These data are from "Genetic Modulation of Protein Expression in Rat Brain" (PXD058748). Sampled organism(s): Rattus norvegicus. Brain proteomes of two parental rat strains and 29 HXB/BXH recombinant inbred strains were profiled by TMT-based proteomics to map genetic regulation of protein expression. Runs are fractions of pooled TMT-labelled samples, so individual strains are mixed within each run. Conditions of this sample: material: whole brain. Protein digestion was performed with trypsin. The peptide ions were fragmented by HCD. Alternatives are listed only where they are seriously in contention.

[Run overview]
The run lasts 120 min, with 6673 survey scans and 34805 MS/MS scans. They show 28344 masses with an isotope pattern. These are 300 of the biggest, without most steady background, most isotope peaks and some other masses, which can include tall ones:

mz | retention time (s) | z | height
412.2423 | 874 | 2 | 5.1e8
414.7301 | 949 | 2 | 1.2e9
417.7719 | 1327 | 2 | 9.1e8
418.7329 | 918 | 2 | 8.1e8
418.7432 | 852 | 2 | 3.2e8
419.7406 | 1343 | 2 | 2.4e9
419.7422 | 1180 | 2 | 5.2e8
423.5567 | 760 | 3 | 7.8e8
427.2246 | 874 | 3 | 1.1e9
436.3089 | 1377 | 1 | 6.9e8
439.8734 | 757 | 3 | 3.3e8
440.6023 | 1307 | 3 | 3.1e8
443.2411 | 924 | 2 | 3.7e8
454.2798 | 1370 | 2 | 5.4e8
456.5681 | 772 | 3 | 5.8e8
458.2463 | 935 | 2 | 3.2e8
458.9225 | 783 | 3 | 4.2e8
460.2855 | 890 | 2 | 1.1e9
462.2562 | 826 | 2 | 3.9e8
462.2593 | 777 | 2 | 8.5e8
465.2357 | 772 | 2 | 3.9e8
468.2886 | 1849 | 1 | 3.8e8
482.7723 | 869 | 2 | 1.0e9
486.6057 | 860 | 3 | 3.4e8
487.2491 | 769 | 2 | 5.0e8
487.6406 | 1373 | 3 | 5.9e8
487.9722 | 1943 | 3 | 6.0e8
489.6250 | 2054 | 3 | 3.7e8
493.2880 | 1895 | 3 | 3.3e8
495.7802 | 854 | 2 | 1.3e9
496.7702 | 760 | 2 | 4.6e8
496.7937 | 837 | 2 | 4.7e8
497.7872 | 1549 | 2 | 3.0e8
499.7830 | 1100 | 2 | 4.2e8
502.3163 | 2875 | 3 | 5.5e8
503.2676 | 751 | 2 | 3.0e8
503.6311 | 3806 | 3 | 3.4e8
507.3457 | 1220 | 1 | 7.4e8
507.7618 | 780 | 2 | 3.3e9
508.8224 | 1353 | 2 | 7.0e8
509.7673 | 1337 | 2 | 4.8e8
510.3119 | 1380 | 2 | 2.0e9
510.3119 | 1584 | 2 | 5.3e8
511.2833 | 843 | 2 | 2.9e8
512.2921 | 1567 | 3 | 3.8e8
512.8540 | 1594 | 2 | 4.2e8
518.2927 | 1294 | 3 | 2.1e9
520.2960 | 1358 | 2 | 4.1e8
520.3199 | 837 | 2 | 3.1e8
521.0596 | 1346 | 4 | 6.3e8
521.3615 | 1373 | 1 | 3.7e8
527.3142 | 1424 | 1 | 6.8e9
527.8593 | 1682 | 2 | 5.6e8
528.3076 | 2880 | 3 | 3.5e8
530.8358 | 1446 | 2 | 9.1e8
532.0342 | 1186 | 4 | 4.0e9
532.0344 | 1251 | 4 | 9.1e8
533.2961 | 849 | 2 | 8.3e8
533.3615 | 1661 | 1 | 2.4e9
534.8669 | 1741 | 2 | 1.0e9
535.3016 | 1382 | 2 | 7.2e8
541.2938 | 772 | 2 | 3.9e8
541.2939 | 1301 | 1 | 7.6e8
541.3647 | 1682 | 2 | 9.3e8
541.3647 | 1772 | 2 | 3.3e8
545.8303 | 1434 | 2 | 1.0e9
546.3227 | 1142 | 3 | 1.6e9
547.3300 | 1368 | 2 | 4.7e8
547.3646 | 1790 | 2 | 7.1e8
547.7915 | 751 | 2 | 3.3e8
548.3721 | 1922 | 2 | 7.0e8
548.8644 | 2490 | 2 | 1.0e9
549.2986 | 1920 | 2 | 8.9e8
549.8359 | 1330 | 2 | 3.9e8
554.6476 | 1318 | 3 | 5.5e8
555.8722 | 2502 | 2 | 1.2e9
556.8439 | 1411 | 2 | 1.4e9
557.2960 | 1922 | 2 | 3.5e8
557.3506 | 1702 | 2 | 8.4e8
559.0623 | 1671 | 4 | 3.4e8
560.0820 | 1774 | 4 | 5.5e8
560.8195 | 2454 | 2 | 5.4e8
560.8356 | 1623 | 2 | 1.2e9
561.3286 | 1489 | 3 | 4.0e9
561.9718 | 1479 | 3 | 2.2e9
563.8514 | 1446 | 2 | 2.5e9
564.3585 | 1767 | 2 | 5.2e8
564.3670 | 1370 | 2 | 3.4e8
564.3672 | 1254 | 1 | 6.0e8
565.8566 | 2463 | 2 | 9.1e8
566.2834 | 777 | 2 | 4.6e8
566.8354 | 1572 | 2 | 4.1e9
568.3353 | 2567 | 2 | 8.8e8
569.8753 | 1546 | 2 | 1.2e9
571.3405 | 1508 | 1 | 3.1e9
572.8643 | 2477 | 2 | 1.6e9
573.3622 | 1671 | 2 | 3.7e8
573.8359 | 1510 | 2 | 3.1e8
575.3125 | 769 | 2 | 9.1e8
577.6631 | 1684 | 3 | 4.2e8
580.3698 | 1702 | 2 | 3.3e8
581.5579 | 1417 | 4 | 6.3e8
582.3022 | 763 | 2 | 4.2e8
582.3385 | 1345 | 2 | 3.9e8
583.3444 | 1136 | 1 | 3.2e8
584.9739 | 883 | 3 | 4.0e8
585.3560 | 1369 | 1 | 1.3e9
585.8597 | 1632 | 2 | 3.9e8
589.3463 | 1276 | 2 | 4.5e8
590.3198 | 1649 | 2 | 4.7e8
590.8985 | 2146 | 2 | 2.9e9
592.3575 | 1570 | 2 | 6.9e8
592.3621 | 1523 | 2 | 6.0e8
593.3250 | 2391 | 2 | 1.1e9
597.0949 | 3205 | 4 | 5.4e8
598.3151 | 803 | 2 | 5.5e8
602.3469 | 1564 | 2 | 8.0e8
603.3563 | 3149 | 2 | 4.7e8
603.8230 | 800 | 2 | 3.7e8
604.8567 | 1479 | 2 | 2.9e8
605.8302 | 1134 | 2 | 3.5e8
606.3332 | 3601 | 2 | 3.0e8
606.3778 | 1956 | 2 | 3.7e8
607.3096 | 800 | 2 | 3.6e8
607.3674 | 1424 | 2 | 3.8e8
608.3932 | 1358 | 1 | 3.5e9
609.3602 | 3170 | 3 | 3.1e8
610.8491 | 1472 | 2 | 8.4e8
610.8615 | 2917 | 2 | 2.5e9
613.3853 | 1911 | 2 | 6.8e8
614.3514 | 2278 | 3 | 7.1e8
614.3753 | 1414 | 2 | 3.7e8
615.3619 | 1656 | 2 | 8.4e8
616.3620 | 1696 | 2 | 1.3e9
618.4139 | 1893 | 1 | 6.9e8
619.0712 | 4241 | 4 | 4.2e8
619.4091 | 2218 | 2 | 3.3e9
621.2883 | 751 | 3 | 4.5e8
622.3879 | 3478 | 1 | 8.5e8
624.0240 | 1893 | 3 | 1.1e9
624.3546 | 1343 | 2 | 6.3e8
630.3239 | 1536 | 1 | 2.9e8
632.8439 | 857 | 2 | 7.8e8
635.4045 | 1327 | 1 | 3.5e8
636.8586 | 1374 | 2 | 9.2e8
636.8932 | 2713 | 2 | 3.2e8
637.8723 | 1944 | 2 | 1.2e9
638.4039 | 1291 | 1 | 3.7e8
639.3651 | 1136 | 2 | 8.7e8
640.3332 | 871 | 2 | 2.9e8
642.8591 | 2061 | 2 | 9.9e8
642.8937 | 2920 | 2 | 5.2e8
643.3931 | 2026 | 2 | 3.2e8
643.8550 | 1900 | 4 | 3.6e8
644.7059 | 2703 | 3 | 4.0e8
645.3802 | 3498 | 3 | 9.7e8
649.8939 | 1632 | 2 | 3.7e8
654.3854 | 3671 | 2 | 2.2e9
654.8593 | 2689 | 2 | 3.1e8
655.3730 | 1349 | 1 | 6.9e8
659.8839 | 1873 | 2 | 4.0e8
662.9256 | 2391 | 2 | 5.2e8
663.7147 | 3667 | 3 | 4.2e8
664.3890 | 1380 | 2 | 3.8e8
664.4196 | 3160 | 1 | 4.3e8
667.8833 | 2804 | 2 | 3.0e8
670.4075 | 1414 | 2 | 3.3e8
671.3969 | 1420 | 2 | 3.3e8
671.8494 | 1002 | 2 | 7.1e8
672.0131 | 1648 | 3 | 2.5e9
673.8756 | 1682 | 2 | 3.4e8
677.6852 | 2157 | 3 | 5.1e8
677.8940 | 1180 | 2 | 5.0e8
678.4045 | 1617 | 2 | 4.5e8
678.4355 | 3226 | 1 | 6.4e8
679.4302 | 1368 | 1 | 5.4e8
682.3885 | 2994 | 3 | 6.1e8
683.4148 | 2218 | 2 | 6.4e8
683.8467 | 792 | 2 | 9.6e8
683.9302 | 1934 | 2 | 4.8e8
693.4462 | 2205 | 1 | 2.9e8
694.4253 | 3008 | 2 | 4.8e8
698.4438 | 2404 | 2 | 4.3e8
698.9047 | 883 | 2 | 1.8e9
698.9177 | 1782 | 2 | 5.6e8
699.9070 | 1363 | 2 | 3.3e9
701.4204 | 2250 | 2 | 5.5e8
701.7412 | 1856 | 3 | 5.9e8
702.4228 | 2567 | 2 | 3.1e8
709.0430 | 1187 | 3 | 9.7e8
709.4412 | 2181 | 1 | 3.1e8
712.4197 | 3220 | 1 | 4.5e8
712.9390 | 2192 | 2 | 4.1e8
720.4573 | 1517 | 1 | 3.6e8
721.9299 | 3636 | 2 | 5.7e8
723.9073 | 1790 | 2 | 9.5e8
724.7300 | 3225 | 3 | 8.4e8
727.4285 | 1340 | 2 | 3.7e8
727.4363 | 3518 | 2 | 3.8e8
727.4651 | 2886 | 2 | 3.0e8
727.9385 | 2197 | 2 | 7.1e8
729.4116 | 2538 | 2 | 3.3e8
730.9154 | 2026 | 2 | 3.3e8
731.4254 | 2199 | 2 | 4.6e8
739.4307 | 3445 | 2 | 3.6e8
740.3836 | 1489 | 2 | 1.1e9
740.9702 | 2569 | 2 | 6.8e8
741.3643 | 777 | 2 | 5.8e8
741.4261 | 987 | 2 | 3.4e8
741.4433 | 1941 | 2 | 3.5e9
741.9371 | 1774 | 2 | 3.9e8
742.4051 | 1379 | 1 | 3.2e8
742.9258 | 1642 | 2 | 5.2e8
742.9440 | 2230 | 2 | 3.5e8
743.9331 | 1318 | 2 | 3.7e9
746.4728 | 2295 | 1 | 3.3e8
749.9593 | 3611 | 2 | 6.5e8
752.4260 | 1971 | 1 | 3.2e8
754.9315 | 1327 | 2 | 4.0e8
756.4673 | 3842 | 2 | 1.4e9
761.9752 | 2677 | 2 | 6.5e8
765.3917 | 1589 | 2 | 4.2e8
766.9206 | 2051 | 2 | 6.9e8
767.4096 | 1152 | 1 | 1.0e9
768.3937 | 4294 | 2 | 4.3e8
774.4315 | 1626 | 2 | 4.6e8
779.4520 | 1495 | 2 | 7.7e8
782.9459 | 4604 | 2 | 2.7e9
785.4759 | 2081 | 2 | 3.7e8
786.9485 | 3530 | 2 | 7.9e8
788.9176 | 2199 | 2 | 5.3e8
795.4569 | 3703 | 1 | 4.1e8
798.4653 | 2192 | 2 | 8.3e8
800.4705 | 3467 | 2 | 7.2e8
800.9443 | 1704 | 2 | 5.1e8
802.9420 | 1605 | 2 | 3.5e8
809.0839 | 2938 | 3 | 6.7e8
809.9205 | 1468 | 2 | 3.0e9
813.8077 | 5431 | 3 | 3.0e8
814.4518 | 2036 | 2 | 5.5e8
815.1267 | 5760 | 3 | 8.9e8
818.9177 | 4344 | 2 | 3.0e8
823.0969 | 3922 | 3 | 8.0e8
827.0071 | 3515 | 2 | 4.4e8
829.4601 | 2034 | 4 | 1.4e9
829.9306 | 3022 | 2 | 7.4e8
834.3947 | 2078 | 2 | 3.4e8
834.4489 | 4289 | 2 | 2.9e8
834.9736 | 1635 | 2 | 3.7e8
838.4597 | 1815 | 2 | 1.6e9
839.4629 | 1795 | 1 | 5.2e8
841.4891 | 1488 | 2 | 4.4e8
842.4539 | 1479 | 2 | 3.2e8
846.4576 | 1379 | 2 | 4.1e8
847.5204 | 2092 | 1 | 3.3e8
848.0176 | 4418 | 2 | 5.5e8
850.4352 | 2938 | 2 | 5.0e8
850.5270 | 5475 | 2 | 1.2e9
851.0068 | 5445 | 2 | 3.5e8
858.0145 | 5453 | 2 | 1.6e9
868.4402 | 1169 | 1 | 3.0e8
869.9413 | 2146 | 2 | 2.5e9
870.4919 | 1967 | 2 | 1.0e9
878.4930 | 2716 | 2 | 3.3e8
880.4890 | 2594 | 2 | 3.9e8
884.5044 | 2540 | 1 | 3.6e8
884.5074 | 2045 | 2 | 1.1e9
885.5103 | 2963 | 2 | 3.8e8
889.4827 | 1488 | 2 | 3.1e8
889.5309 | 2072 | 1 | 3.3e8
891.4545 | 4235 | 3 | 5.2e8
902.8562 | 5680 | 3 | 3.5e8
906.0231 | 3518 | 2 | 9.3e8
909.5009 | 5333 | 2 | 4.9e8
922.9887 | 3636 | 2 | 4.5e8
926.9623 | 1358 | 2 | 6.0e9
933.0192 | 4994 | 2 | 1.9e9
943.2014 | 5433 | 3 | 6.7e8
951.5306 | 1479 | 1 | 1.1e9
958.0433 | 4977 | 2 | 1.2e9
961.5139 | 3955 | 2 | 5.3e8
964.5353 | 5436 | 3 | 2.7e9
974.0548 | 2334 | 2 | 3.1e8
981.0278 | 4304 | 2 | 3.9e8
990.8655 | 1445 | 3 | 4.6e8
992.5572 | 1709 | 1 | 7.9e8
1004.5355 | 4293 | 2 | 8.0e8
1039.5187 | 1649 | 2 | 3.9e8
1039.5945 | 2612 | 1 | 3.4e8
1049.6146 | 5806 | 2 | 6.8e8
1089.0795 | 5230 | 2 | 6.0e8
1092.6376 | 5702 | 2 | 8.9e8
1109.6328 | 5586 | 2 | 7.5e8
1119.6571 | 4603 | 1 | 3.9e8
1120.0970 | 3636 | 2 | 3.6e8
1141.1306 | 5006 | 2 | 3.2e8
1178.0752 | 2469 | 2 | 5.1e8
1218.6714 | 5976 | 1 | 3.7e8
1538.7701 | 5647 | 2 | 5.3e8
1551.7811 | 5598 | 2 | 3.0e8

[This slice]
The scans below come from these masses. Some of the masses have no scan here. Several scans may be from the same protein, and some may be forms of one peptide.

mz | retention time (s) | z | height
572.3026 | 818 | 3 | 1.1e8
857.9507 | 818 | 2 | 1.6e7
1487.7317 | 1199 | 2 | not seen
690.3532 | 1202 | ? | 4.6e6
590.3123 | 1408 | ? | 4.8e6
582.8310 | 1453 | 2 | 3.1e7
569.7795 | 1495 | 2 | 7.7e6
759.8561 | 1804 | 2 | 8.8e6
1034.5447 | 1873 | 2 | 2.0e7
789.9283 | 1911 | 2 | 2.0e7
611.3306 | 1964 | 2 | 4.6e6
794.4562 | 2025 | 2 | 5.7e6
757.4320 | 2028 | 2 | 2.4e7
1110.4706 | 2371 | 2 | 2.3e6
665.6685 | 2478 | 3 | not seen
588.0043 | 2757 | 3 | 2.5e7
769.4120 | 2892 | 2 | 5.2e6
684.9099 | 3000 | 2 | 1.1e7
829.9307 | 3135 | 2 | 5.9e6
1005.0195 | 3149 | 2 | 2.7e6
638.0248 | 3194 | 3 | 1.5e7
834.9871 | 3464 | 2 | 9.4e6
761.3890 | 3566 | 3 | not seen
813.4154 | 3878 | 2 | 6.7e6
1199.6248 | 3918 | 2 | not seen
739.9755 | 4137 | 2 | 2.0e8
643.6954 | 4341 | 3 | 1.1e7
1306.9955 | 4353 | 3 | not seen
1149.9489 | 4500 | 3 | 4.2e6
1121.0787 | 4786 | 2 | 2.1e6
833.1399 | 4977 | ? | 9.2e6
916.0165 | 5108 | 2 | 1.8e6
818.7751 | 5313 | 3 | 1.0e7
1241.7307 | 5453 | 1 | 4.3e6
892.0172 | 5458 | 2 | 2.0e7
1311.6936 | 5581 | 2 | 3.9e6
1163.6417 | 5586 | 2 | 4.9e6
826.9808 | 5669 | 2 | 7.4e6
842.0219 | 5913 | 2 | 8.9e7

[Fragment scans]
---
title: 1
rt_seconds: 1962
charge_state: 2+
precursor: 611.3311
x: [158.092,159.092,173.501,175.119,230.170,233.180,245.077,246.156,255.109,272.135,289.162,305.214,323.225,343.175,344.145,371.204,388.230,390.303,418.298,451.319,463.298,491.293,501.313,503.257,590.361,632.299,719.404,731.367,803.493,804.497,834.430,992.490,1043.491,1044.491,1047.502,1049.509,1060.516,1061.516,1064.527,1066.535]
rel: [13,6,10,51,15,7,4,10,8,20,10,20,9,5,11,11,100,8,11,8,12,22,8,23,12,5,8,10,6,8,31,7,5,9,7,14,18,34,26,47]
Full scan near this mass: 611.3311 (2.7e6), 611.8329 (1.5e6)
Fragment assignments:
158.092  y1-NH3
159.092  imm. W
175.119  y1
245.077  int(ED)
272.135  y2-NH3
289.162  y2
305.214  whole tag
344.145  int(VED)
371.204  y3-NH3
388.230  y3
463.298  a1
491.293  b1
503.257  y4
590.361  b2
632.299  y5
719.404  b3
731.367  y6
834.430  b4
Peptide matches:
- [+304.2071]-WVEDVNR (0.95)
From: ADAM metallopeptidase domain 22 (Adam22, M0R5P8)

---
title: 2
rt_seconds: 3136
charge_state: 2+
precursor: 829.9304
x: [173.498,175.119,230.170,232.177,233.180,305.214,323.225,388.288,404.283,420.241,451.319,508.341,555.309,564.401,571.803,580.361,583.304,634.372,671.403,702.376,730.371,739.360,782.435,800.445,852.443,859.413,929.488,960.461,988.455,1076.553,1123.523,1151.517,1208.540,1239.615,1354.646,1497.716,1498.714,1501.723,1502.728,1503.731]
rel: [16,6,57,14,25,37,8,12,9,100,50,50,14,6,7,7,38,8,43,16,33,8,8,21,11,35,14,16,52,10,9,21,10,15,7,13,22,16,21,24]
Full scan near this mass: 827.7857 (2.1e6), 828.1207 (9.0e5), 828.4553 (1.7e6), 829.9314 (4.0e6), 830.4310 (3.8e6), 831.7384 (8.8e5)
Fragment assignments:
305.214  whole tag
420.241  b1
451.319  y1
508.341  y2
555.309  a2
583.304  b2
671.403  y3
702.376  a3
730.371  b3
782.435  y4-H2O
800.445  y4
859.413  b4
929.488  y5
960.461  a5
988.455  b5
1076.553  y6
1123.523  a6
1151.517  b6
1208.540  b7
1239.615  y7
Peptide matches:
- [+304.2071]-DYFEEYGK[+304.2071] (0.99)
From: Heterogeneous nuclear ribonucleoproteins A2/B1 (Hnrnpa2b1, A7VJC2)

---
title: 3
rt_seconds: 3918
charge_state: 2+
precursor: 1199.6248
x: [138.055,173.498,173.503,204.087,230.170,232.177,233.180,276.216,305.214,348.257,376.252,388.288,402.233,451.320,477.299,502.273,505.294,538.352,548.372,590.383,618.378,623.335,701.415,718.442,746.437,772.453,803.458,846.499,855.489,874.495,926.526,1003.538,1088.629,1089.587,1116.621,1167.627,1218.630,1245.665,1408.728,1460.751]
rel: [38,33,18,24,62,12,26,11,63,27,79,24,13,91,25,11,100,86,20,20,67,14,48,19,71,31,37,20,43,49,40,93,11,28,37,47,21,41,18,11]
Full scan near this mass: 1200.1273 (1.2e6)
Fragment assignments:
305.214  whole tag
348.257  a1
376.252  b1
451.320  y1
477.299  a2
505.294  b2
538.352  y2
590.383  a3
618.378  b3
701.415  y3
718.442  a4
746.437  b4
772.453  y4
803.458  b5
846.499  a6
855.489  y5-CH4SO
874.495  b6
926.526  y6-CH4SO
1003.538  b7
1088.629  a8
1089.587  y7-CH4SO
1116.621  b8
1167.627  precursor-CH4SO++
1218.630  y8-CH4SO
1245.665  b9
1408.728  b10
1460.751  y10-CH4SO
Peptide matches:
- [+304.2071]-AELQGAEIEYAM[+15.9949]AYSK[+304.2071] (0.99)
From: Myeloid-derived growth factor (Mydgf, A0A8I5ZTQ0)

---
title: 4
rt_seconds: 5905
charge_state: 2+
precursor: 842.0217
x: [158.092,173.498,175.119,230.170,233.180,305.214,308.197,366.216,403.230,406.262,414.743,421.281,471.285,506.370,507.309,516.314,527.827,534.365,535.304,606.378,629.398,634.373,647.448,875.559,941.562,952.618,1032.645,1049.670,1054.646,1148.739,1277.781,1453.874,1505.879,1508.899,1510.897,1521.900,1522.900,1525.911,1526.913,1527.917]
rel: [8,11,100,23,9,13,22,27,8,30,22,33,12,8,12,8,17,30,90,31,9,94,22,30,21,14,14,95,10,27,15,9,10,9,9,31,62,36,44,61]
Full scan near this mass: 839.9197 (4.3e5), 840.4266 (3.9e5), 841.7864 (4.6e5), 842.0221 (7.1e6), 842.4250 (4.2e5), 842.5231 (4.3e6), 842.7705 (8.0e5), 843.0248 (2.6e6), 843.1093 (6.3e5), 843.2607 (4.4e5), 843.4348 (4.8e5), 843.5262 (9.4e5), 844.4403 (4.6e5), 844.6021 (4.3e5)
Fragment assignments:
158.092  y1-NH3
175.119  y1
305.214  whole tag
308.197  int(PPL)
403.230  y3
406.262  b1
421.281  int(PPLL)
507.309  a2
516.314  y4
534.365  int(PPLLL)
535.304  b2
606.378  a3
629.398  y5
634.373  b3
647.448  int(PPLLLI)
941.562  b6
952.618  y8
1032.645  y9-NH3
1049.670  y9
1054.646  b7
1148.739  y10
1277.781  y11
Peptide matches:
- [+304.2071]-TEVPPLLLILDR (0.99)
From: Vacuolar protein sorting-associated protein 45 (Vps45, O08700)

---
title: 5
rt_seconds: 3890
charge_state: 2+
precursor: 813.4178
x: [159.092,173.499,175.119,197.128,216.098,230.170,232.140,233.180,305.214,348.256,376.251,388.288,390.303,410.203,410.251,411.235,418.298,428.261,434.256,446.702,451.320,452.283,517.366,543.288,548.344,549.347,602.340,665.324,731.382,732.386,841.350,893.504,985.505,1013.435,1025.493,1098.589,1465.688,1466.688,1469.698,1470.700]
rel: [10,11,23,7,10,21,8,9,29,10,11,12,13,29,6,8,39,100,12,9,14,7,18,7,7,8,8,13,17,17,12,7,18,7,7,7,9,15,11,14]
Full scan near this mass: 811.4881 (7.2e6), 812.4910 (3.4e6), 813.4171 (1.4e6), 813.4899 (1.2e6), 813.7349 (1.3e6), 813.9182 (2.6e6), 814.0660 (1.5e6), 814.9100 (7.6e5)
Fragment assignments:
159.092  imm. W
175.119  y1
305.214  whole tag
452.283  b1
602.340  y4
731.382  y5
Peptide matches:
- [+304.2071]-FQEADEWLQR (0.90)
From: Spectrin repeat containing nuclear envelope protein 1 (Syne1, A0ABK0LBQ4)

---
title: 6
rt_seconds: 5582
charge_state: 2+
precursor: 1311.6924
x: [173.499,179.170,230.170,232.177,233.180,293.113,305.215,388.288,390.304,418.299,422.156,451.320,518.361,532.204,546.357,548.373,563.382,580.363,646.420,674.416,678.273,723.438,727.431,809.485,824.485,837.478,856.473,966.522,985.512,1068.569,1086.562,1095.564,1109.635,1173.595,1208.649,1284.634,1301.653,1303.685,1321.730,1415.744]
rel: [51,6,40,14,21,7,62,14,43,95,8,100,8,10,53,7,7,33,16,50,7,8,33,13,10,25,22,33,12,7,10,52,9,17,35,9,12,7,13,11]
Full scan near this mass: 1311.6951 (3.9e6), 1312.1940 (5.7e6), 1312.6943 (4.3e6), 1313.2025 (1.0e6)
Fragment assignments:
293.113  int(YE)
305.215  whole tag
390.304  a1
418.299  b1
422.156  int(YEE)
451.320  y1
518.361  a2
546.357  b2
580.363  y2
646.420  a3
674.416  b3
727.431  y3
809.485  a4
837.478  b4
856.473  y4
966.522  b5
985.512  y5
1086.562  y6
1095.564  b6
1173.595  y7
1208.649  b7
1284.634  y8-NH3
1301.653  y8
1321.730  b8
Peptide matches:
- [+304.2071]-LQQYEEIIQSTEEFEK[+304.2071] (0.99)
From: Centromere/kinetochore protein zw10 homolog (Zw10, Q4V8C2)

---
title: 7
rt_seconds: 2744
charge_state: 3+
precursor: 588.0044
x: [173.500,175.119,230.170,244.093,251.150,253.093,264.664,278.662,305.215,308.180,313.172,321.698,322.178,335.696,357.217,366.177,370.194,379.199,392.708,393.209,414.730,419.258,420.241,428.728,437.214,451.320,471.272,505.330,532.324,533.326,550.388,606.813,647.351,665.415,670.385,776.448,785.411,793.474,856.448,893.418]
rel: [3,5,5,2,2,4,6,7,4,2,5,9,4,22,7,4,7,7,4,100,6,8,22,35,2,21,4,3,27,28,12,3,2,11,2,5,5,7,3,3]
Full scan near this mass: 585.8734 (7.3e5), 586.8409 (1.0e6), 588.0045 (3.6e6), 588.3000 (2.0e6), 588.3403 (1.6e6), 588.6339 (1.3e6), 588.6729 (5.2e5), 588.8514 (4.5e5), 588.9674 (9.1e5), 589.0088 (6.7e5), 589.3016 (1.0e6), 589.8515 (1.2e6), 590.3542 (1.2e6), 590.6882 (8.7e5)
Fragment assignments:
244.093  int(QD)
251.150  int(LH)
253.093  int(HD)
305.215  whole tag
335.696  b3++
366.177  int(LHD)
393.209  b4++
420.241  b1
428.728  b5++
437.214  int(LHDA)
451.320  y1
505.330  a2
533.326  b2
550.388  y2
606.813  b8++
665.415  y3
670.385  b3
776.448  y4-NH3
785.411  b4
793.474  y4
856.448  b5
Peptide matches:
- [+304.2071]-DLHDAIQDVK[+304.2071] (0.99)
From: Spectrin repeat containing nuclear envelope protein 1 (Syne1, A0ABK0LBQ4)

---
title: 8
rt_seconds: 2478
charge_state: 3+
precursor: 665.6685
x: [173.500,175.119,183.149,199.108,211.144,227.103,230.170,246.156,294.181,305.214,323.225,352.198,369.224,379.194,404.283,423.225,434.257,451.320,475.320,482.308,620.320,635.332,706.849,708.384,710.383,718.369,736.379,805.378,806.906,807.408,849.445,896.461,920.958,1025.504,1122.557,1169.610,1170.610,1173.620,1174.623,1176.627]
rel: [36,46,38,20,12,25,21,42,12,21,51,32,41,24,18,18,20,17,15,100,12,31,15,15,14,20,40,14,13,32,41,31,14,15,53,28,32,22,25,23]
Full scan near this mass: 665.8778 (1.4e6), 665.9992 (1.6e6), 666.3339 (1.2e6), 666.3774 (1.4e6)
Fragment assignments:
175.119  y1
305.214  whole tag
434.257  b1
635.332  b3
708.384  a4
710.383  y6
718.369  b4-H2O
736.379  b4
896.461  y7
1025.504  y8
1122.557  y9
Peptide matches:
- [+304.2071]-ESNTHPEWSFTTVR (0.99)
From: non-specific serine/threonine protein kinase (Stk26, A0A8I5ZV99)

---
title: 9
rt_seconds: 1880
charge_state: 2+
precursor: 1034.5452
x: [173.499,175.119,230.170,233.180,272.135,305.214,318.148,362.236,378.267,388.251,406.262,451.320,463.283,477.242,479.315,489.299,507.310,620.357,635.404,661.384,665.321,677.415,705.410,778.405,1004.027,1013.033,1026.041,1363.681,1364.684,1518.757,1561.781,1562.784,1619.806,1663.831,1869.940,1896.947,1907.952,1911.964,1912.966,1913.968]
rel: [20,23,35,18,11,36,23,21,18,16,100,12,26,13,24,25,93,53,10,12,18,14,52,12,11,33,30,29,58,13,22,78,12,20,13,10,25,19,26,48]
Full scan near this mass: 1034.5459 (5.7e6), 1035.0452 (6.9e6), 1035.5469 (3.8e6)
Fragment assignments:
175.119  y1
272.135  y2-NH3
305.214  whole tag
378.267  a1
406.262  b1
477.242  y4
479.315  a2
489.299  b2-H2O
507.310  b2
665.321  y6
677.415  a4
705.410  b4
778.405  y7
1026.041  precursor-NH3++
1363.681  y13
1561.781  y15
Peptide matches:
- [+304.2071]-TTPTPSTNSVLSTSTNR (0.90)
From: Serine/threonine-protein kinase MARK2 (Mark2, O08679)

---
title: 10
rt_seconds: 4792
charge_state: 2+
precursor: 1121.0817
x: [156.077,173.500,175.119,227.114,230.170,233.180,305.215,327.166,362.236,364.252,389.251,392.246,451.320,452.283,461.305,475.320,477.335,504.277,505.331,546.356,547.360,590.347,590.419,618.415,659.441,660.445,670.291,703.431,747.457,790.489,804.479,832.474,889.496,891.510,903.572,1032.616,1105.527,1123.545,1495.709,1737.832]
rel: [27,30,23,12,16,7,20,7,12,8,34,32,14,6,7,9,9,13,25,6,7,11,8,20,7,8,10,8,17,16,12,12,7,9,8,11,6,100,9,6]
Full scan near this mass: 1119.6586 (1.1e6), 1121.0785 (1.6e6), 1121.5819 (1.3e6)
Fragment assignments:
175.119  y1
305.215  whole tag
327.166  int(PTQ)
364.252  a1
389.251  y3
392.246  b1
477.335  a2
504.277  y4
505.331  b2
590.419  a3
618.415  b3
747.457  b4
804.479  b5
891.510  b6
Peptide matches:
- [+304.2071]-SLLEGSIDPTQYEDTLR (0.99)
From: SIN3 transcription regulator family member B (Sin3b, A0ABK0LBX2)

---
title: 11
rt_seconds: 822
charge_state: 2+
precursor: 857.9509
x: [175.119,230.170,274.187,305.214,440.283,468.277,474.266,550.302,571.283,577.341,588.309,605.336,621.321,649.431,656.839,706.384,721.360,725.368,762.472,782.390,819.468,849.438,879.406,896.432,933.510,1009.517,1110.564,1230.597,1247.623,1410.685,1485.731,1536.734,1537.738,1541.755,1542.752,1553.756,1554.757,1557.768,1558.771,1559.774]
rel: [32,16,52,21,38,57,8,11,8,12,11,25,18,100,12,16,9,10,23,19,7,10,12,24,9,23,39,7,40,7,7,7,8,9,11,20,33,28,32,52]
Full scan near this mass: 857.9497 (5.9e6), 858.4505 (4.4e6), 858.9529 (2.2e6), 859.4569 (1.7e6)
Fragment assignments:
175.119  y1
274.187  y2
305.214  whole tag
440.283  a1
468.277  b1
474.266  y4
571.283  y5-NH3
577.341  a2
588.309  y5
605.336  b2
621.321  b8++
656.839  b9++
706.384  b3
721.360  b10++
725.368  y6
782.390  y7
819.468  b4
849.438  precursor-NH3++
879.406  y8-NH3
896.432  y8
933.510  b5
1009.517  y9
1110.564  y10
1230.597  y11-NH3
1247.623  y11
Peptide matches:
- [+304.2071]-YHTINGHNAEVR (0.99)
From: Heterogeneous nuclear ribonucleoproteins A2/B1 (Hnrnpa2b1, A7VJC2)

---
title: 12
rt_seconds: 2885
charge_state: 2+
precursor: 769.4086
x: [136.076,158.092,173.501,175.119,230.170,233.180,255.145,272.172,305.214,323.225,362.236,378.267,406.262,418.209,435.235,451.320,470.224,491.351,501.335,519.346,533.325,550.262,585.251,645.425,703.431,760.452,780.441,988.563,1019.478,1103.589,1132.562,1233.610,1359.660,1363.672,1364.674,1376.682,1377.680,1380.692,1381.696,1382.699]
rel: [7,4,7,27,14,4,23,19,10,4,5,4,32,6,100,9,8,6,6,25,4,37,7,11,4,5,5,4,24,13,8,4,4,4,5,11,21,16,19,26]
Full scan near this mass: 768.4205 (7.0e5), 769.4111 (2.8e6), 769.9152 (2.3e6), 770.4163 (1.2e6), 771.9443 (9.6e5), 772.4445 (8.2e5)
Fragment assignments:
136.076  imm. Y
158.092  y1-NH3
175.119  y1
255.145  y2-NH3
272.172  y2
305.214  whole tag
378.267  a1
406.262  b1
435.235  y3
470.224  int(PSGLD)
491.351  a2
501.335  b2-H2O
519.346  b2
550.262  y4
585.251  int(PSGLDD)
703.431  b4
760.452  b5
988.563  b7
1019.478  y9
1103.589  b8
1132.562  y10
Peptide matches:
- [+304.2071]-TLPSGLDDYPR (0.99)
From: Mannosyl-oligosaccharide glucosidase (Mogs, O88941)

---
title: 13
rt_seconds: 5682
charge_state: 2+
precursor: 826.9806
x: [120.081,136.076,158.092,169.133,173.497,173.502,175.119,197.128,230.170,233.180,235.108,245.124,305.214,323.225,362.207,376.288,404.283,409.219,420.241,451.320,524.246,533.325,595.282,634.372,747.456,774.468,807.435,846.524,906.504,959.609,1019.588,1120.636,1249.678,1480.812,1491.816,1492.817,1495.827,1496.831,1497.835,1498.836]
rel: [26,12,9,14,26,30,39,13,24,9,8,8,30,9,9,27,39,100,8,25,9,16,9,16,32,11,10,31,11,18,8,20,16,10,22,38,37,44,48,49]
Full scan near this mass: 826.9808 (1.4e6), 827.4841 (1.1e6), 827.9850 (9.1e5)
Fragment assignments:
120.081  imm. F
158.092  y1-NH3
175.119  y1
235.108  int(FS)
245.124  y2-NH3
305.214  whole tag
376.288  a1
404.283  b1
409.219  y3
524.246  y4
533.325  b2
595.282  y5
634.372  b3
747.456  b4
807.435  y7
846.524  b5
906.504  y8
959.609  b6
1019.588  y9
1120.636  y10
1249.678  y11
Peptide matches:
- [+304.2071]-VETLVLVADFSR (0.99)
From: Inactive hydroxysteroid dehydrogenase-like protein 1 (Hsdl1, Q4V8B7)

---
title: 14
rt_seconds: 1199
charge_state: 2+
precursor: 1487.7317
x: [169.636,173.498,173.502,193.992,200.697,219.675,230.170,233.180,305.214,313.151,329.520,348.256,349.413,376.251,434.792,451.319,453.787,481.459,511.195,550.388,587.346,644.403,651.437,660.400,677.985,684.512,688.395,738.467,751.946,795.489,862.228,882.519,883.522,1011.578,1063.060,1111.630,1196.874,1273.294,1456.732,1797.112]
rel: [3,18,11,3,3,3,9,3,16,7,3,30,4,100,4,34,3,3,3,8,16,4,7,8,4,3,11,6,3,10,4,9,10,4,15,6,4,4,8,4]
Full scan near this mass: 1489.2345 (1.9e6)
Fragment assignments:
305.214  whole tag
313.151  int(PNT)
348.256  a1
376.251  b1
451.319  y1
550.388  y2
587.346  b3
651.437  y3
660.400  a4
688.395  b4
738.467  y4
795.489  y5
882.519  y6
1111.630  y8
1456.732  y11-NH3
Peptide matches:
- [+304.2071]-APNTPASGANGDGSM[+15.9949]SQTQSGSTVK[+304.2071] (0.90)
From: Protease 1 (P15636, Achromobacter lyticus), a common contaminant

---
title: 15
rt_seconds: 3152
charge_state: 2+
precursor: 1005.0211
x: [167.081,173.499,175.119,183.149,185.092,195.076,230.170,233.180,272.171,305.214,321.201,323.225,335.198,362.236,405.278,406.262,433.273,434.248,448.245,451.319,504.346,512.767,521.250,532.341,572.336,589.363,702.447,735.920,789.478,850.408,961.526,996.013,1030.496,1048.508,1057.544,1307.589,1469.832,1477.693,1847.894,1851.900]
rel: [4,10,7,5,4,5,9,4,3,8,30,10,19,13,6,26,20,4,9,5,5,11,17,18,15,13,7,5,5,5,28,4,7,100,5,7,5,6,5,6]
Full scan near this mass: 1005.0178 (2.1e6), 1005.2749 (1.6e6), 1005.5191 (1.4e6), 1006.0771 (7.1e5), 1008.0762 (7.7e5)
Fragment assignments:
175.119  y1
305.214  whole tag
362.236  b1
405.278  a2
433.273  b2
504.346  a3
521.250  y4
532.341  b3
589.363  b4
702.447  b5
789.478  b6
850.408  y7
961.526  b8
996.013  precursor-H2O++
1030.496  y9-H2O
1048.508  y9
1307.589  y12
1477.693  y14
Peptide matches:
- [+304.2071]-GAVGLSGDPTSLESQMR (0.99)
From: Spectrin repeat containing nuclear envelope protein 1 (Syne1, A0ABK0LBQ4)

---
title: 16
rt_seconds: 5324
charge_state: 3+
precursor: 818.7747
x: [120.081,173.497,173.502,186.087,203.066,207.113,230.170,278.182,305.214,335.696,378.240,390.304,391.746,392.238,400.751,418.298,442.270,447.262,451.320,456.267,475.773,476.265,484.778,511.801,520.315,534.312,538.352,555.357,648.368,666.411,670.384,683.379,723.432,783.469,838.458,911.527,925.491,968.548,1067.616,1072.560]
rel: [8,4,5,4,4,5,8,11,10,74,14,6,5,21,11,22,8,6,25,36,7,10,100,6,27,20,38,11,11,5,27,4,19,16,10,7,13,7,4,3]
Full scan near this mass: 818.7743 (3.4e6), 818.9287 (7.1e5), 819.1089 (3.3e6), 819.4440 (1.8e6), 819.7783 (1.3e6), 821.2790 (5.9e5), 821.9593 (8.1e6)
Fragment assignments:
120.081  imm. F
186.087  int(QG)
203.066  int(DS)
278.182  b2++
305.214  whole tag
335.696  b3++
390.304  a1
392.238  b4++
418.298  b1
447.262  b5-H2O++
451.320  y1
456.267  b5++
475.773  b6-H2O++
476.265  b6-NH3++
484.778  b6++
534.312  b7++
538.352  y2
555.357  b2
648.368  b9++
666.411  y3
670.384  b3
723.432  y4
783.469  b4
838.458  y5
911.527  b5
925.491  y6
968.548  b6
1067.616  b7
1072.560  y7
Peptide matches:
- [+304.2071]-LHDLQGVLDSFSDGQSK[+304.2071] (0.99)
From: Spectrin repeat containing nuclear envelope protein 1 (Syne1, A0ABK0LBQ4)

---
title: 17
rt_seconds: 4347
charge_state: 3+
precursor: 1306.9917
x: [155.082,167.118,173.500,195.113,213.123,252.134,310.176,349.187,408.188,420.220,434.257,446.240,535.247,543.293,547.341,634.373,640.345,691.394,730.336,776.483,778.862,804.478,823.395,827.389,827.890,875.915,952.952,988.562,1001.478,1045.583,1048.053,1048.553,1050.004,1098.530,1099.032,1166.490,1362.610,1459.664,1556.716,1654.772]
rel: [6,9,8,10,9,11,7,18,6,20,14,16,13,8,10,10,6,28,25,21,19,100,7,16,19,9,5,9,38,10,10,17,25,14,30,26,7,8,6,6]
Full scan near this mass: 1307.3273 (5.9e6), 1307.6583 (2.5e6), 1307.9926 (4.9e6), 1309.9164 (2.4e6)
Fragment assignments:
155.082  int(GP)
167.118  int(PP-CO)
195.113  int(PP)
252.134  int(GPP)
349.187  int(GPPP)
420.220  y4
434.257  b1
446.240  int(PPPPG)
535.247  y5
543.293  int(PPPPPG)
547.341  b2
634.373  b3
691.394  b4
730.336  y15++
776.483  a5
778.862  y16++
804.478  b5
827.389  y17++
827.890  y17++ M+1
875.915  y18++
952.952  y20++
988.562  b7
1001.478  y21++
1045.583  b8
1050.004  y22++
1098.530  y23++
1099.032  y23++ M+1
1166.490  y12
1362.610  y14
1459.664  y15
1556.716  y16
Peptide matches:
- [+304.2071]-ELSGLPSGPSVGSGPPPPPPGPPPPPVPTSSGSDDSASR (0.99)
From: Adenylyl cyclase-associated protein 1 (Cap1, Q08163)

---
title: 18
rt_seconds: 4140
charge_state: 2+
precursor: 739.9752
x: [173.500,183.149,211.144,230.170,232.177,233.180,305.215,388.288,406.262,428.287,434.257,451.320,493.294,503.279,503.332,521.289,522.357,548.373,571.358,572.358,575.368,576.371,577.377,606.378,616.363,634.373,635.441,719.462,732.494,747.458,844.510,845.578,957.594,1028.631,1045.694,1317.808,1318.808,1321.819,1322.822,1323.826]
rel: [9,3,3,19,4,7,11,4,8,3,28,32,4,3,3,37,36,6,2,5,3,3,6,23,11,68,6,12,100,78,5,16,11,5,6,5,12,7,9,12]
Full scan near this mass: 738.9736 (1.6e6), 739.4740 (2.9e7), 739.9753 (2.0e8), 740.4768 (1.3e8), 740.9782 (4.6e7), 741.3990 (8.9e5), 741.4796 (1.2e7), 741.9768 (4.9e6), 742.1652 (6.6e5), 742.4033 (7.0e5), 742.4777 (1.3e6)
Fragment assignments:
183.149  int(LP-CO)
211.144  int(LP)
305.215  whole tag
406.262  a1
434.257  b1
451.320  y1
493.294  a2
503.279  b2-H2O
521.289  b2
522.357  y2
606.378  a3
616.363  b3-H2O
634.373  b3
635.441  y3
719.462  a4
732.494  y4
747.458  b4
844.510  b5
845.578  y5
957.594  b6
1028.631  b7
1045.694  y7
Peptide matches:
- [+304.2071]-ESLLPIAK[+304.2071] (0.99)
From: UTP--glucose-1-phosphate uridylyltransferase (Ugp2, A0A9K3Y8H8)

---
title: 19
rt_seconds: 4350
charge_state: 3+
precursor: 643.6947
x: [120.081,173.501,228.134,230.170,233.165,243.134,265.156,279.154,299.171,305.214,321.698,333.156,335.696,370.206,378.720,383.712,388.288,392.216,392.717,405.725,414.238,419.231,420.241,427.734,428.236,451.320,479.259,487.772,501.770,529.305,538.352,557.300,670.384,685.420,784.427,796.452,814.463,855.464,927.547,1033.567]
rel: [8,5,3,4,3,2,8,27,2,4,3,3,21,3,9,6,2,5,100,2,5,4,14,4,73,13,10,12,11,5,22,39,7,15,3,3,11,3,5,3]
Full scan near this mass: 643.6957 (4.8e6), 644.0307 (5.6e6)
Fragment assignments:
120.081  imm. F
228.134  int(LN)
243.134  int(LE)
279.154  b2++
299.171  int(LNA)
305.214  whole tag
333.156  int(NAF)
335.696  b3++
383.712  b4-H2O++
392.717  b4++
419.231  b5-H2O++
420.241  b1
428.236  b5++
451.320  y1
501.770  b6++
529.305  a2
538.352  y2
557.300  b2
670.384  b3
685.420  y3
784.427  b4
796.452  y4-H2O
814.463  y4
855.464  b5
927.547  y5
Peptide matches:
- [+304.2071]-DHLNAFLEFSK[+304.2071] (0.99)
From: Spectrin repeat containing nuclear envelope protein 1 (Syne1, A0ABK0LBQ4)

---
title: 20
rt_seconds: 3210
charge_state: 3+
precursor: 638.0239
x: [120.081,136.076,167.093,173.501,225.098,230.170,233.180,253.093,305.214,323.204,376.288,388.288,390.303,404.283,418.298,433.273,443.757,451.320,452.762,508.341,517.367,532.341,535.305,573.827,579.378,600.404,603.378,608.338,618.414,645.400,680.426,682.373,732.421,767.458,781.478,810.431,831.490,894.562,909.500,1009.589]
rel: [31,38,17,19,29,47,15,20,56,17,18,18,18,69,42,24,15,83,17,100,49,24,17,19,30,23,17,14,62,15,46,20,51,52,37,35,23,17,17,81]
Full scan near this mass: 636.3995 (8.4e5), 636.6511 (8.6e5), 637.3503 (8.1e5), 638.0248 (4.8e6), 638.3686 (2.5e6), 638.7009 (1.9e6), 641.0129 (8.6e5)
Fragment assignments:
120.081  imm. F
305.214  whole tag
323.204  y3++
451.320  y1
508.341  y2
535.305  b2
645.400  y3
682.373  b3
810.431  b4
909.500  b5
Peptide matches:
- [+304.2071]-ETFQVLNMHGK[+304.2071] (0.99)
From: Transcription elongation factor SPT5 (Supt5h, A0A8I5ZR84)

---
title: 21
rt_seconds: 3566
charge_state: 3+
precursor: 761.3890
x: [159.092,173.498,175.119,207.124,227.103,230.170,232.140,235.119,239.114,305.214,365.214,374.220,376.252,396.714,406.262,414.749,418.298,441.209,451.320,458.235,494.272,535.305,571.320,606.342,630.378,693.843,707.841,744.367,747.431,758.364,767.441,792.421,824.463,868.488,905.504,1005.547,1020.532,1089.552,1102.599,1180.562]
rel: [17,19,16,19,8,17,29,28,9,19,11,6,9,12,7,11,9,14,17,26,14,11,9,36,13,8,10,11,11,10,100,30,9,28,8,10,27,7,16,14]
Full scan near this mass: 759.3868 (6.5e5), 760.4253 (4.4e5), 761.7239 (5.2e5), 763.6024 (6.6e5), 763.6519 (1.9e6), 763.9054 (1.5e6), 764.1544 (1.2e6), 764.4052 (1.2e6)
Fragment assignments:
159.092  imm. W
175.119  y1
207.124  int(PH-CO)
227.103  int(PE)
232.140  y2
235.119  int(PH)
239.114  int(HT)
305.214  whole tag
406.262  b1
441.209  y4-NH3
458.235  y4
494.272  y9-H2O++
535.305  b2
571.320  y5
606.342  b3
707.841  b9++
758.364  b10++
767.441  y7
792.421  b4
868.488  y8
905.504  b5
1005.547  y9
1020.532  b6
1102.599  y10
1180.562  b7
Peptide matches:
- [+304.2071]-TEAWLDC[+57.0215]PHTPVLPEGR (0.99)
From: Kelch domain-containing protein 3 (Klhdc3, Q6AYI2)

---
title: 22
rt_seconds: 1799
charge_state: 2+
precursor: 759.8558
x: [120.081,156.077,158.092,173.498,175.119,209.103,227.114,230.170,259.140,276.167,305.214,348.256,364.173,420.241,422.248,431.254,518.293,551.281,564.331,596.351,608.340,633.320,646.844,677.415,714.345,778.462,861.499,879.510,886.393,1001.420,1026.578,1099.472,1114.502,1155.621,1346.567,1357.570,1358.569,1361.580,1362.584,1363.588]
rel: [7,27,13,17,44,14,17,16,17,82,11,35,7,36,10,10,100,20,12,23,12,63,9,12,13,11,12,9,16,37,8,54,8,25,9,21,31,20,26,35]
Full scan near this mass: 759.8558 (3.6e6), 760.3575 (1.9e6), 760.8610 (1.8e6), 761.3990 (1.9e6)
Fragment assignments:
158.092  y1-NH3
175.119  y1
259.140  y2-NH3
276.167  y2
305.214  whole tag
420.241  b1
518.293  y4
551.281  b2
633.320  y5
714.345  b3
886.393  b5
1001.420  b6
1099.472  y9
1114.502  b7
Peptide matches:
- [+304.2071]-DMYGDDLETR (0.99)
From: SNW domain-containing protein 1 (Snw1, D4A8G7)

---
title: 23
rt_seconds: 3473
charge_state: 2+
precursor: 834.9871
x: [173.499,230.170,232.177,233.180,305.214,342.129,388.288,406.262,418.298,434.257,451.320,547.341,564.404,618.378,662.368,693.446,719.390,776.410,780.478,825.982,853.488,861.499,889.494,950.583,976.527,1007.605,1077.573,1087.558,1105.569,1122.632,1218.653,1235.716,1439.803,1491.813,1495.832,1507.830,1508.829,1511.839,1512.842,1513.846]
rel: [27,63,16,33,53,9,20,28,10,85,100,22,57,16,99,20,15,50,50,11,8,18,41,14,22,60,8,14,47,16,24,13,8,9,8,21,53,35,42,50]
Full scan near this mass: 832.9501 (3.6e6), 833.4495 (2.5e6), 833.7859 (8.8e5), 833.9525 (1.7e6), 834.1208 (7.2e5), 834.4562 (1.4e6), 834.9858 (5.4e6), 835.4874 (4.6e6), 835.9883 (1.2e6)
Fragment assignments:
305.214  whole tag
406.262  a1
434.257  b1
451.320  y1
547.341  b2
564.404  y2
662.368  b3
693.446  y3
719.390  b4
776.410  b5
780.478  y4
825.982  precursor-H2O++
861.499  a6
889.494  b6
950.583  y6
976.527  b7
1007.605  y7
1077.573  a8
1087.558  b8-H2O
1105.569  b8
1122.632  y8
1218.653  b9
1235.716  y9
Peptide matches:
- [+304.2071]-ELDGGISELK[+304.2071] (0.99)
From: Spectrin repeat containing nuclear envelope protein 1 (Syne1, A0ABK0LBQ4)

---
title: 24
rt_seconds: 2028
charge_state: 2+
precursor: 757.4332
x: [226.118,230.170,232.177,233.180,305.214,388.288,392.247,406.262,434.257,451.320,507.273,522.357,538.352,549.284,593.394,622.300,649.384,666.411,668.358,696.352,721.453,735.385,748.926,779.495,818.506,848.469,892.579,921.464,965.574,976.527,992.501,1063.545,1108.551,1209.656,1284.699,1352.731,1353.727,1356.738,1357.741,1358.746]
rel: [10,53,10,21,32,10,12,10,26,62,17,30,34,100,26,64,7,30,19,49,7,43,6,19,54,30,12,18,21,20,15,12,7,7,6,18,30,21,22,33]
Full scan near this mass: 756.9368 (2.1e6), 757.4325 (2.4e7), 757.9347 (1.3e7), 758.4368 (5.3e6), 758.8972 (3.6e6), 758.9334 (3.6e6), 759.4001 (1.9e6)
Fragment assignments:
226.118  int(PQ)
305.214  whole tag
406.262  a1
434.257  b1
451.320  y1
522.357  y2
549.284  b2
593.394  y3
668.358  a3
696.352  b3
721.453  y4
818.506  y5
921.464  b5
965.574  y6
992.501  b6
1063.545  b7
Peptide matches:
- [+304.2071]-EDFPQAAK[+304.2071] (0.90)
From: Fibronectin type III and SPRY domain-containing protein 1 (Fsd1, A0A9K3Y875)

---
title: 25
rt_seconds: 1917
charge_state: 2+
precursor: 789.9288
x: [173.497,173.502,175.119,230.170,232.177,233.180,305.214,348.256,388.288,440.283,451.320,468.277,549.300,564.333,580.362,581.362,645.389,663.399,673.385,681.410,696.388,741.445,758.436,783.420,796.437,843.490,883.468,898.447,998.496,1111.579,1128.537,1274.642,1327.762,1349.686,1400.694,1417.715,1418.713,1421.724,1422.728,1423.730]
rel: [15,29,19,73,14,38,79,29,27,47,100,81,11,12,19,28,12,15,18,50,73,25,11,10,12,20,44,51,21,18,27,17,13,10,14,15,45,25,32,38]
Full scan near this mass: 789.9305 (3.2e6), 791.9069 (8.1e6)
Fragment assignments:
305.214  whole tag
440.283  a1
451.320  y1
468.277  b1
580.362  y2
581.362  b2
663.399  y3-H2O
681.410  y3
696.388  b3
783.420  b4
796.437  y4
883.468  y5
898.447  b5
998.496  y6
1111.579  y7
1128.537  b7
Peptide matches:
- [+304.2071]-YLDSDTEK[+304.2071] (0.99)
From: Eukaryotic translation initiation factor 4 gamma, 3 (Eif4g3, A0A8I6A378)

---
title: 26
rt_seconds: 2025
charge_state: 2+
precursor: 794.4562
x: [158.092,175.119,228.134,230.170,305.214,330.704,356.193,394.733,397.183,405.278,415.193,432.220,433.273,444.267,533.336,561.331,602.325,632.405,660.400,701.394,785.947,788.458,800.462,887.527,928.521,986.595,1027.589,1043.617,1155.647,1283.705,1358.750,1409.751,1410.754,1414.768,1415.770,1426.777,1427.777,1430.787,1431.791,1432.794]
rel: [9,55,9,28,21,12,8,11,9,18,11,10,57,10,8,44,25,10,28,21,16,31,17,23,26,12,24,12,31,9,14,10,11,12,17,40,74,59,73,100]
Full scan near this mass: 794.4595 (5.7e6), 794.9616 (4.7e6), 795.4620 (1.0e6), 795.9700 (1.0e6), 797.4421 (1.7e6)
Fragment assignments:
158.092  y1-NH3
175.119  y1
228.134  int(QV)
305.214  whole tag
356.193  int(QVQ)
405.278  a1
415.193  y3-NH3
432.220  y3
433.273  b1
533.336  a2
561.331  b2
602.325  y5
632.405  a3
660.400  b3
701.394  y6
785.947  precursor-NH3++
788.458  b4
800.462  y7
887.527  b5
928.521  y8
986.595  b6
1027.589  y9
1043.617  b7
1155.647  y10
Peptide matches:
- [+304.2071]-QQVQVVGLQER (0.99)
From: Kinesin-like protein KIF2A (Kif2a, Q9WV63)

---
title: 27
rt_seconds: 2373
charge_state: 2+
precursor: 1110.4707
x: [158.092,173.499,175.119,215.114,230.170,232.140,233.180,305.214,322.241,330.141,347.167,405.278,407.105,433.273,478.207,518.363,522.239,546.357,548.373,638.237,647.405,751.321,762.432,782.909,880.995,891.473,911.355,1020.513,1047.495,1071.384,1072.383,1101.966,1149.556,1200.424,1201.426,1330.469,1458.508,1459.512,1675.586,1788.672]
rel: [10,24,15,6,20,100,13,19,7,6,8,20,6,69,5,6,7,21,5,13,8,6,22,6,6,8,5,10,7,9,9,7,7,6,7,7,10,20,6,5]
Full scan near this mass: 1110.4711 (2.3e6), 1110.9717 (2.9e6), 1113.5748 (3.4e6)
Fragment assignments:
158.092  y1-NH3
175.119  y1
215.114  y2-NH3
232.140  y2
305.214  whole tag
330.141  y3-NH3
347.167  y3
405.278  a1
407.105  int(C[+57.0215]MD)
433.273  b1
478.207  y4
518.363  a2
546.357  b2
638.237  y5
647.405  b3
751.321  y6
762.432  b4
891.473  b5
911.355  y7
1020.513  b6
1071.384  y8
1072.383  y8 M+1
1101.966  precursor-NH3++
1149.556  b7
1200.424  y9
1201.426  y9 M+1
1458.508  y11
Peptide matches:
- [+304.2071]-QLTDEEEC[+57.0215]C[+57.0215]IC[+57.0215]MDGR (0.99)
From: RING finger protein 141 (Rnf141, Q6IV57)

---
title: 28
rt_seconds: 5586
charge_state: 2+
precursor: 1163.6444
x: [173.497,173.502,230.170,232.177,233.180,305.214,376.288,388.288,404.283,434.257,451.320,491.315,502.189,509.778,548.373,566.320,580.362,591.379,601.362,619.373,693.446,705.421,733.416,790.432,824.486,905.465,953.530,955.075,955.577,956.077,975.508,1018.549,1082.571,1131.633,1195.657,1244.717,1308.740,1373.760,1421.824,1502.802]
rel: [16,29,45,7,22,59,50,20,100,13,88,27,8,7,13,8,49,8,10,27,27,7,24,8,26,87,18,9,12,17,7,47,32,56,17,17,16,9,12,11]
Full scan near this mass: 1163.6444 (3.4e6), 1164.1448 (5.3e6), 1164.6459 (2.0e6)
Fragment assignments:
305.214  whole tag
376.288  a1
404.283  b1
451.320  y1
491.315  b2
580.362  y2
591.379  a3
601.362  b3-H2O
619.373  b3
693.446  y3
705.421  a4
733.416  b4
790.432  b5
824.486  y4
905.465  b6
953.530  y5
1018.549  b7
1082.571  y6
1131.633  b8
1195.657  y7
1244.717  b9
1308.740  y8
1373.760  b10
1421.824  y9
1502.802  b11
Peptide matches:
- [+304.2071]-VSQNGDILIEEMIEK[+304.2071] (0.99)
From: Spectrin repeat containing nuclear envelope protein 1 (Syne1, A0ABK0LBQ4)

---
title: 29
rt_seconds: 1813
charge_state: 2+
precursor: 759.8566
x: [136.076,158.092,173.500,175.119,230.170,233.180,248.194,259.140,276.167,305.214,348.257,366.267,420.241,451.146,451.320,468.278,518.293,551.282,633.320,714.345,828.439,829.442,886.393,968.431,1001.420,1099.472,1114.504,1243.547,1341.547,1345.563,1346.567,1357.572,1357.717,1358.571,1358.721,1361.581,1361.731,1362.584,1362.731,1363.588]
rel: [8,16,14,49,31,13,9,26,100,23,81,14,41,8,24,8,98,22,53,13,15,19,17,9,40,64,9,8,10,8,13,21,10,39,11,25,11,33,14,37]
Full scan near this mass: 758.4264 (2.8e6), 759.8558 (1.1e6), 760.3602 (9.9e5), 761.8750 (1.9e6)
The same precursor as scan 22 and at about the same time. Shared peaks include that scan's b5, b6, b7, y1, y2, y4, y5 and y9.
Fragment assignments:
136.076  imm. Y
158.092  y1-NH3
175.119  y1
259.140  y2-NH3
276.167  y2
305.214  whole tag
420.241  b1
451.146  int(YGDD)
518.293  y4
551.282  b2
633.320  y5
714.345  b3
886.393  b5
968.431  y8
1001.420  b6
1099.472  y9
1114.504  b7
1243.547  b8
Peptide matches:
- [+304.2071]-DMYGDDLETR (0.99)
From: SNW domain-containing protein 1 (Snw1, D4A8G7)

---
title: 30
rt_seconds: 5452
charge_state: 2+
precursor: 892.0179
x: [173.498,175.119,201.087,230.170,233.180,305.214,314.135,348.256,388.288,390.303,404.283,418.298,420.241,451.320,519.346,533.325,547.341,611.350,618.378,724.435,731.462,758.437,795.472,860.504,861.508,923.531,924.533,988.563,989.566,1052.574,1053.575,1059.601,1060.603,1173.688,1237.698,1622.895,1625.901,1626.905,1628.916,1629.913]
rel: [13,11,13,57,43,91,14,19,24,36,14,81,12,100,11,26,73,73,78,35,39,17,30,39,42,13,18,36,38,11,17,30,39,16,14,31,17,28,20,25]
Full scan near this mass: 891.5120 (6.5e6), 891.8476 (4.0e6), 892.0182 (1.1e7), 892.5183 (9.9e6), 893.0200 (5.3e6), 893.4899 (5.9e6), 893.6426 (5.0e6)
Fragment assignments:
201.087  int(EA)
305.214  whole tag
390.303  a1
418.298  b1
451.320  y1
519.346  a2
547.341  b2
611.350  y2
618.378  b3
724.435  y3
731.462  b4
795.472  y4
860.504  b5
861.508  b5 M+1
923.531  y5
988.563  b6
989.566  b6 M+1
1052.574  y6
1059.601  b7
1060.603  b7 M+1
Peptide matches:
- [+304.2071]-LEALEQALC[+57.0215]K[+304.2071] (0.99)
From: Spectrin repeat containing nuclear envelope protein 1 (Syne1, A0ABK0LBQ4)

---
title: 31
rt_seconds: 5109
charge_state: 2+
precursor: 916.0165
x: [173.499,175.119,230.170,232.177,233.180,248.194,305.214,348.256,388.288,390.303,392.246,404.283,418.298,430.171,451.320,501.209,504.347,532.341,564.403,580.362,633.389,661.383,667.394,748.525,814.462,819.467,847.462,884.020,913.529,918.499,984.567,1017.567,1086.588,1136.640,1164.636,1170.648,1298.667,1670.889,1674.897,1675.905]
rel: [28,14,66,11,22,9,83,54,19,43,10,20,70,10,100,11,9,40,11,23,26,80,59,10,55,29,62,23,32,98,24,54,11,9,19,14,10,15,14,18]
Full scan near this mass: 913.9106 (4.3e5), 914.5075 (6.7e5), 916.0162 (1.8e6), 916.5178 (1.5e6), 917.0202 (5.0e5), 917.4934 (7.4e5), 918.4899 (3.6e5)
Fragment assignments:
305.214  whole tag
390.303  a1
418.298  b1
430.171  int(NEW)
451.320  y1
501.209  int(NEWA)
504.347  a2
532.341  b2
580.362  y2
633.389  a3
661.383  b3
667.394  y3
814.462  y4
819.467  a4
847.462  b4
913.529  y5
918.499  b5
984.567  y6
1017.567  b6
1136.640  a7
1164.636  b7
1170.648  y7
Peptide matches:
- [+304.2071]-LNEWAVFSEK[+304.2071] (0.99)
From: Spectrin repeat containing nuclear envelope protein 1 (Syne1, A0ABK0LBQ4)

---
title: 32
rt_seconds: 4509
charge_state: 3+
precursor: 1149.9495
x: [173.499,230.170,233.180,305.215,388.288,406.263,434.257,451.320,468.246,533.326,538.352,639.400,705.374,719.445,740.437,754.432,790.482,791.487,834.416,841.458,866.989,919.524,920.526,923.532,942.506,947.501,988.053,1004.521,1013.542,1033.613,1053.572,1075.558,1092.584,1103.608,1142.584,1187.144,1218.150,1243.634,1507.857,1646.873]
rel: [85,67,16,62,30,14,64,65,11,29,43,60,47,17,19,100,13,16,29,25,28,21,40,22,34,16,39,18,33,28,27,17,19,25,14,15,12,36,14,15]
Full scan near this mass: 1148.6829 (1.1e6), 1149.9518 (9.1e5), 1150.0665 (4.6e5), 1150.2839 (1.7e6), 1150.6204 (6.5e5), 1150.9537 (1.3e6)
Fragment assignments:
305.215  whole tag
406.263  a1
434.257  b1
451.320  y1
468.246  int(PQLE)
533.326  b2
538.352  y2
639.400  y3
705.374  b4
754.432  y4
834.416  b5
841.458  y5
866.989  b11++
923.532  b12++
942.506  y6
947.501  b6
988.053  b13++
1004.521  b7
1013.542  y7
1053.572  b14++
1075.558  b8
1142.584  y8
1187.144  y16++
1218.150  b17++
1243.634  y9
1507.857  b9
Peptide matches:
- [+304.2071]-EVGDELGAK[+304.2071]PQLEMVTEATSDTSK[+304.2071] (0.99)
From: Lon protease homolog, mitochondrial (Lonp1, Q924S5)

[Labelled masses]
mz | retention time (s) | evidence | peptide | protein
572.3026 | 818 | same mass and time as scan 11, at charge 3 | [+304.2071]-YHTINGHNAEVR | Hnrnpa2b1
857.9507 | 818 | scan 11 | [+304.2071]-YHTINGHNAEVR | Hnrnpa2b1
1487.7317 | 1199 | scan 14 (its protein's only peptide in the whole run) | [+304.2071]-APNTPASGANGDGSM[+15.9949]SQTQSGSTVK[+304.2071] | Protease 1 (P15636) of Achromobacter lyticus, a contaminant (rests on one peptide)
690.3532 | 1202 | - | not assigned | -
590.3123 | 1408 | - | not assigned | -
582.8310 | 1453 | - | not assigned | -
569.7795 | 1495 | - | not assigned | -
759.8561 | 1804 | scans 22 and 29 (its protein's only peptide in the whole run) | [+304.2071]-DMYGDDLETR | Snw1 (rests on one peptide)
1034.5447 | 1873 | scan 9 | [+304.2071]-TTPTPSTNSVLSTSTNR | Mark2
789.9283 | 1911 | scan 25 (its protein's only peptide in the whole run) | [+304.2071]-YLDSDTEK[+304.2071] | Eif4g3 (rests on one peptide)
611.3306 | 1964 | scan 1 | [+304.2071]-WVEDVNR | Adam22
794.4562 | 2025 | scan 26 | [+304.2071]-QQVQVVGLQER | Kif2a
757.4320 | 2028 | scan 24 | [+304.2071]-EDFPQAAK[+304.2071] | Fsd1
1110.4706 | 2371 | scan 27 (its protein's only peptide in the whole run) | [+304.2071]-QLTDEEEC[+57.0215]C[+57.0215]IC[+57.0215]MDGR | Rnf141 (rests on one peptide)
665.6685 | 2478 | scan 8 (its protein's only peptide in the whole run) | [+304.2071]-ESNTHPEWSFTTVR | Stk26 (rests on one peptide)
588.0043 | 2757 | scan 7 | [+304.2071]-DLHDAIQDVK[+304.2071] | Syne1
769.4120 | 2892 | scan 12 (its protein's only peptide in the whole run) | [+304.2071]-TLPSGLDDYPR | Mogs (rests on one peptide)
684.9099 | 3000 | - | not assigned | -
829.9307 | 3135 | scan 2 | [+304.2071]-DYFEEYGK[+304.2071] | Hnrnpa2b1
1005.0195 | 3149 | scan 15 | [+304.2071]-GAVGLSGDPTSLESQMR | Syne1
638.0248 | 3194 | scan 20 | [+304.2071]-ETFQVLNMHGK[+304.2071] | Supt5h
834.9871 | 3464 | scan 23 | [+304.2071]-ELDGGISELK[+304.2071] | Syne1
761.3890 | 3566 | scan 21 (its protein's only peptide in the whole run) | [+304.2071]-TEAWLDC[+57.0215]PHTPVLPEGR | Klhdc3 (rests on one peptide)
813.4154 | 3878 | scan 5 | [+304.2071]-FQEADEWLQR | Syne1
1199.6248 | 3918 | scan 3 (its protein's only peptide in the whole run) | [+304.2071]-AELQGAEIEYAM[+15.9949]AYSK[+304.2071] | Mydgf (rests on one peptide)
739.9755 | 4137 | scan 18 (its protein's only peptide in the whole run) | [+304.2071]-ESLLPIAK[+304.2071] | Ugp2 (rests on one peptide)
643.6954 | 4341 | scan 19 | [+304.2071]-DHLNAFLEFSK[+304.2071] | Syne1
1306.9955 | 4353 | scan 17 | [+304.2071]-ELSGLPSGPSVGSGPPPPPPGPPPPPVPTSSGSDDSASR | Cap1
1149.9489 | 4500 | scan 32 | [+304.2071]-EVGDELGAK[+304.2071]PQLEMVTEATSDTSK[+304.2071] | Lonp1
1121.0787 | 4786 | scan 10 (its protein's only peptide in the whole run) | [+304.2071]-SLLEGSIDPTQYEDTLR | Sin3b (rests on one peptide)
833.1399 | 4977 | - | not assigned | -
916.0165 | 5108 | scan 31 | [+304.2071]-LNEWAVFSEK[+304.2071] | Syne1
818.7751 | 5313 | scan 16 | [+304.2071]-LHDLQGVLDSFSDGQSK[+304.2071] | Syne1
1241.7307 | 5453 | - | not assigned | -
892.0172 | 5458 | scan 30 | [+304.2071]-LEALEQALC[+57.0215]K[+304.2071] | Syne1
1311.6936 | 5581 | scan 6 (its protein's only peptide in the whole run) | [+304.2071]-LQQYEEIIQSTEEFEK[+304.2071] | Zw10 (rests on one peptide)
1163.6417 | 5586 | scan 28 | [+304.2071]-VSQNGDILIEEMIEK[+304.2071] | Syne1
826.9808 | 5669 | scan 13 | [+304.2071]-VETLVLVADFSR | Hsdl1
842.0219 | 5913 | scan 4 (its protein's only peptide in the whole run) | [+304.2071]-TEVPPLLLILDR | Vps45 (rests on one peptide)

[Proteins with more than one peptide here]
- Scans 2 and 11: 2 peptides of Heterogeneous nuclear ribonucleoproteins A2/B1 (Hnrnpa2b1, A7VJC2). These scans cover residues 130-137 and 174-185 of its 353 residues.
- Scans 5, 7, 15, 16, 19, 23, 28, 30 and 31: 9 peptides of Spectrin repeat containing nuclear envelope protein 1 (Syne1, A0ABK0LBQ4). These scans cover residues 1896-1905, 2434-2450, 3595-3604, 6523-6532, 6825-6835, 7321-7330, 7767-7776, 7791-7805 and 8306-8322 of its 8717 residues.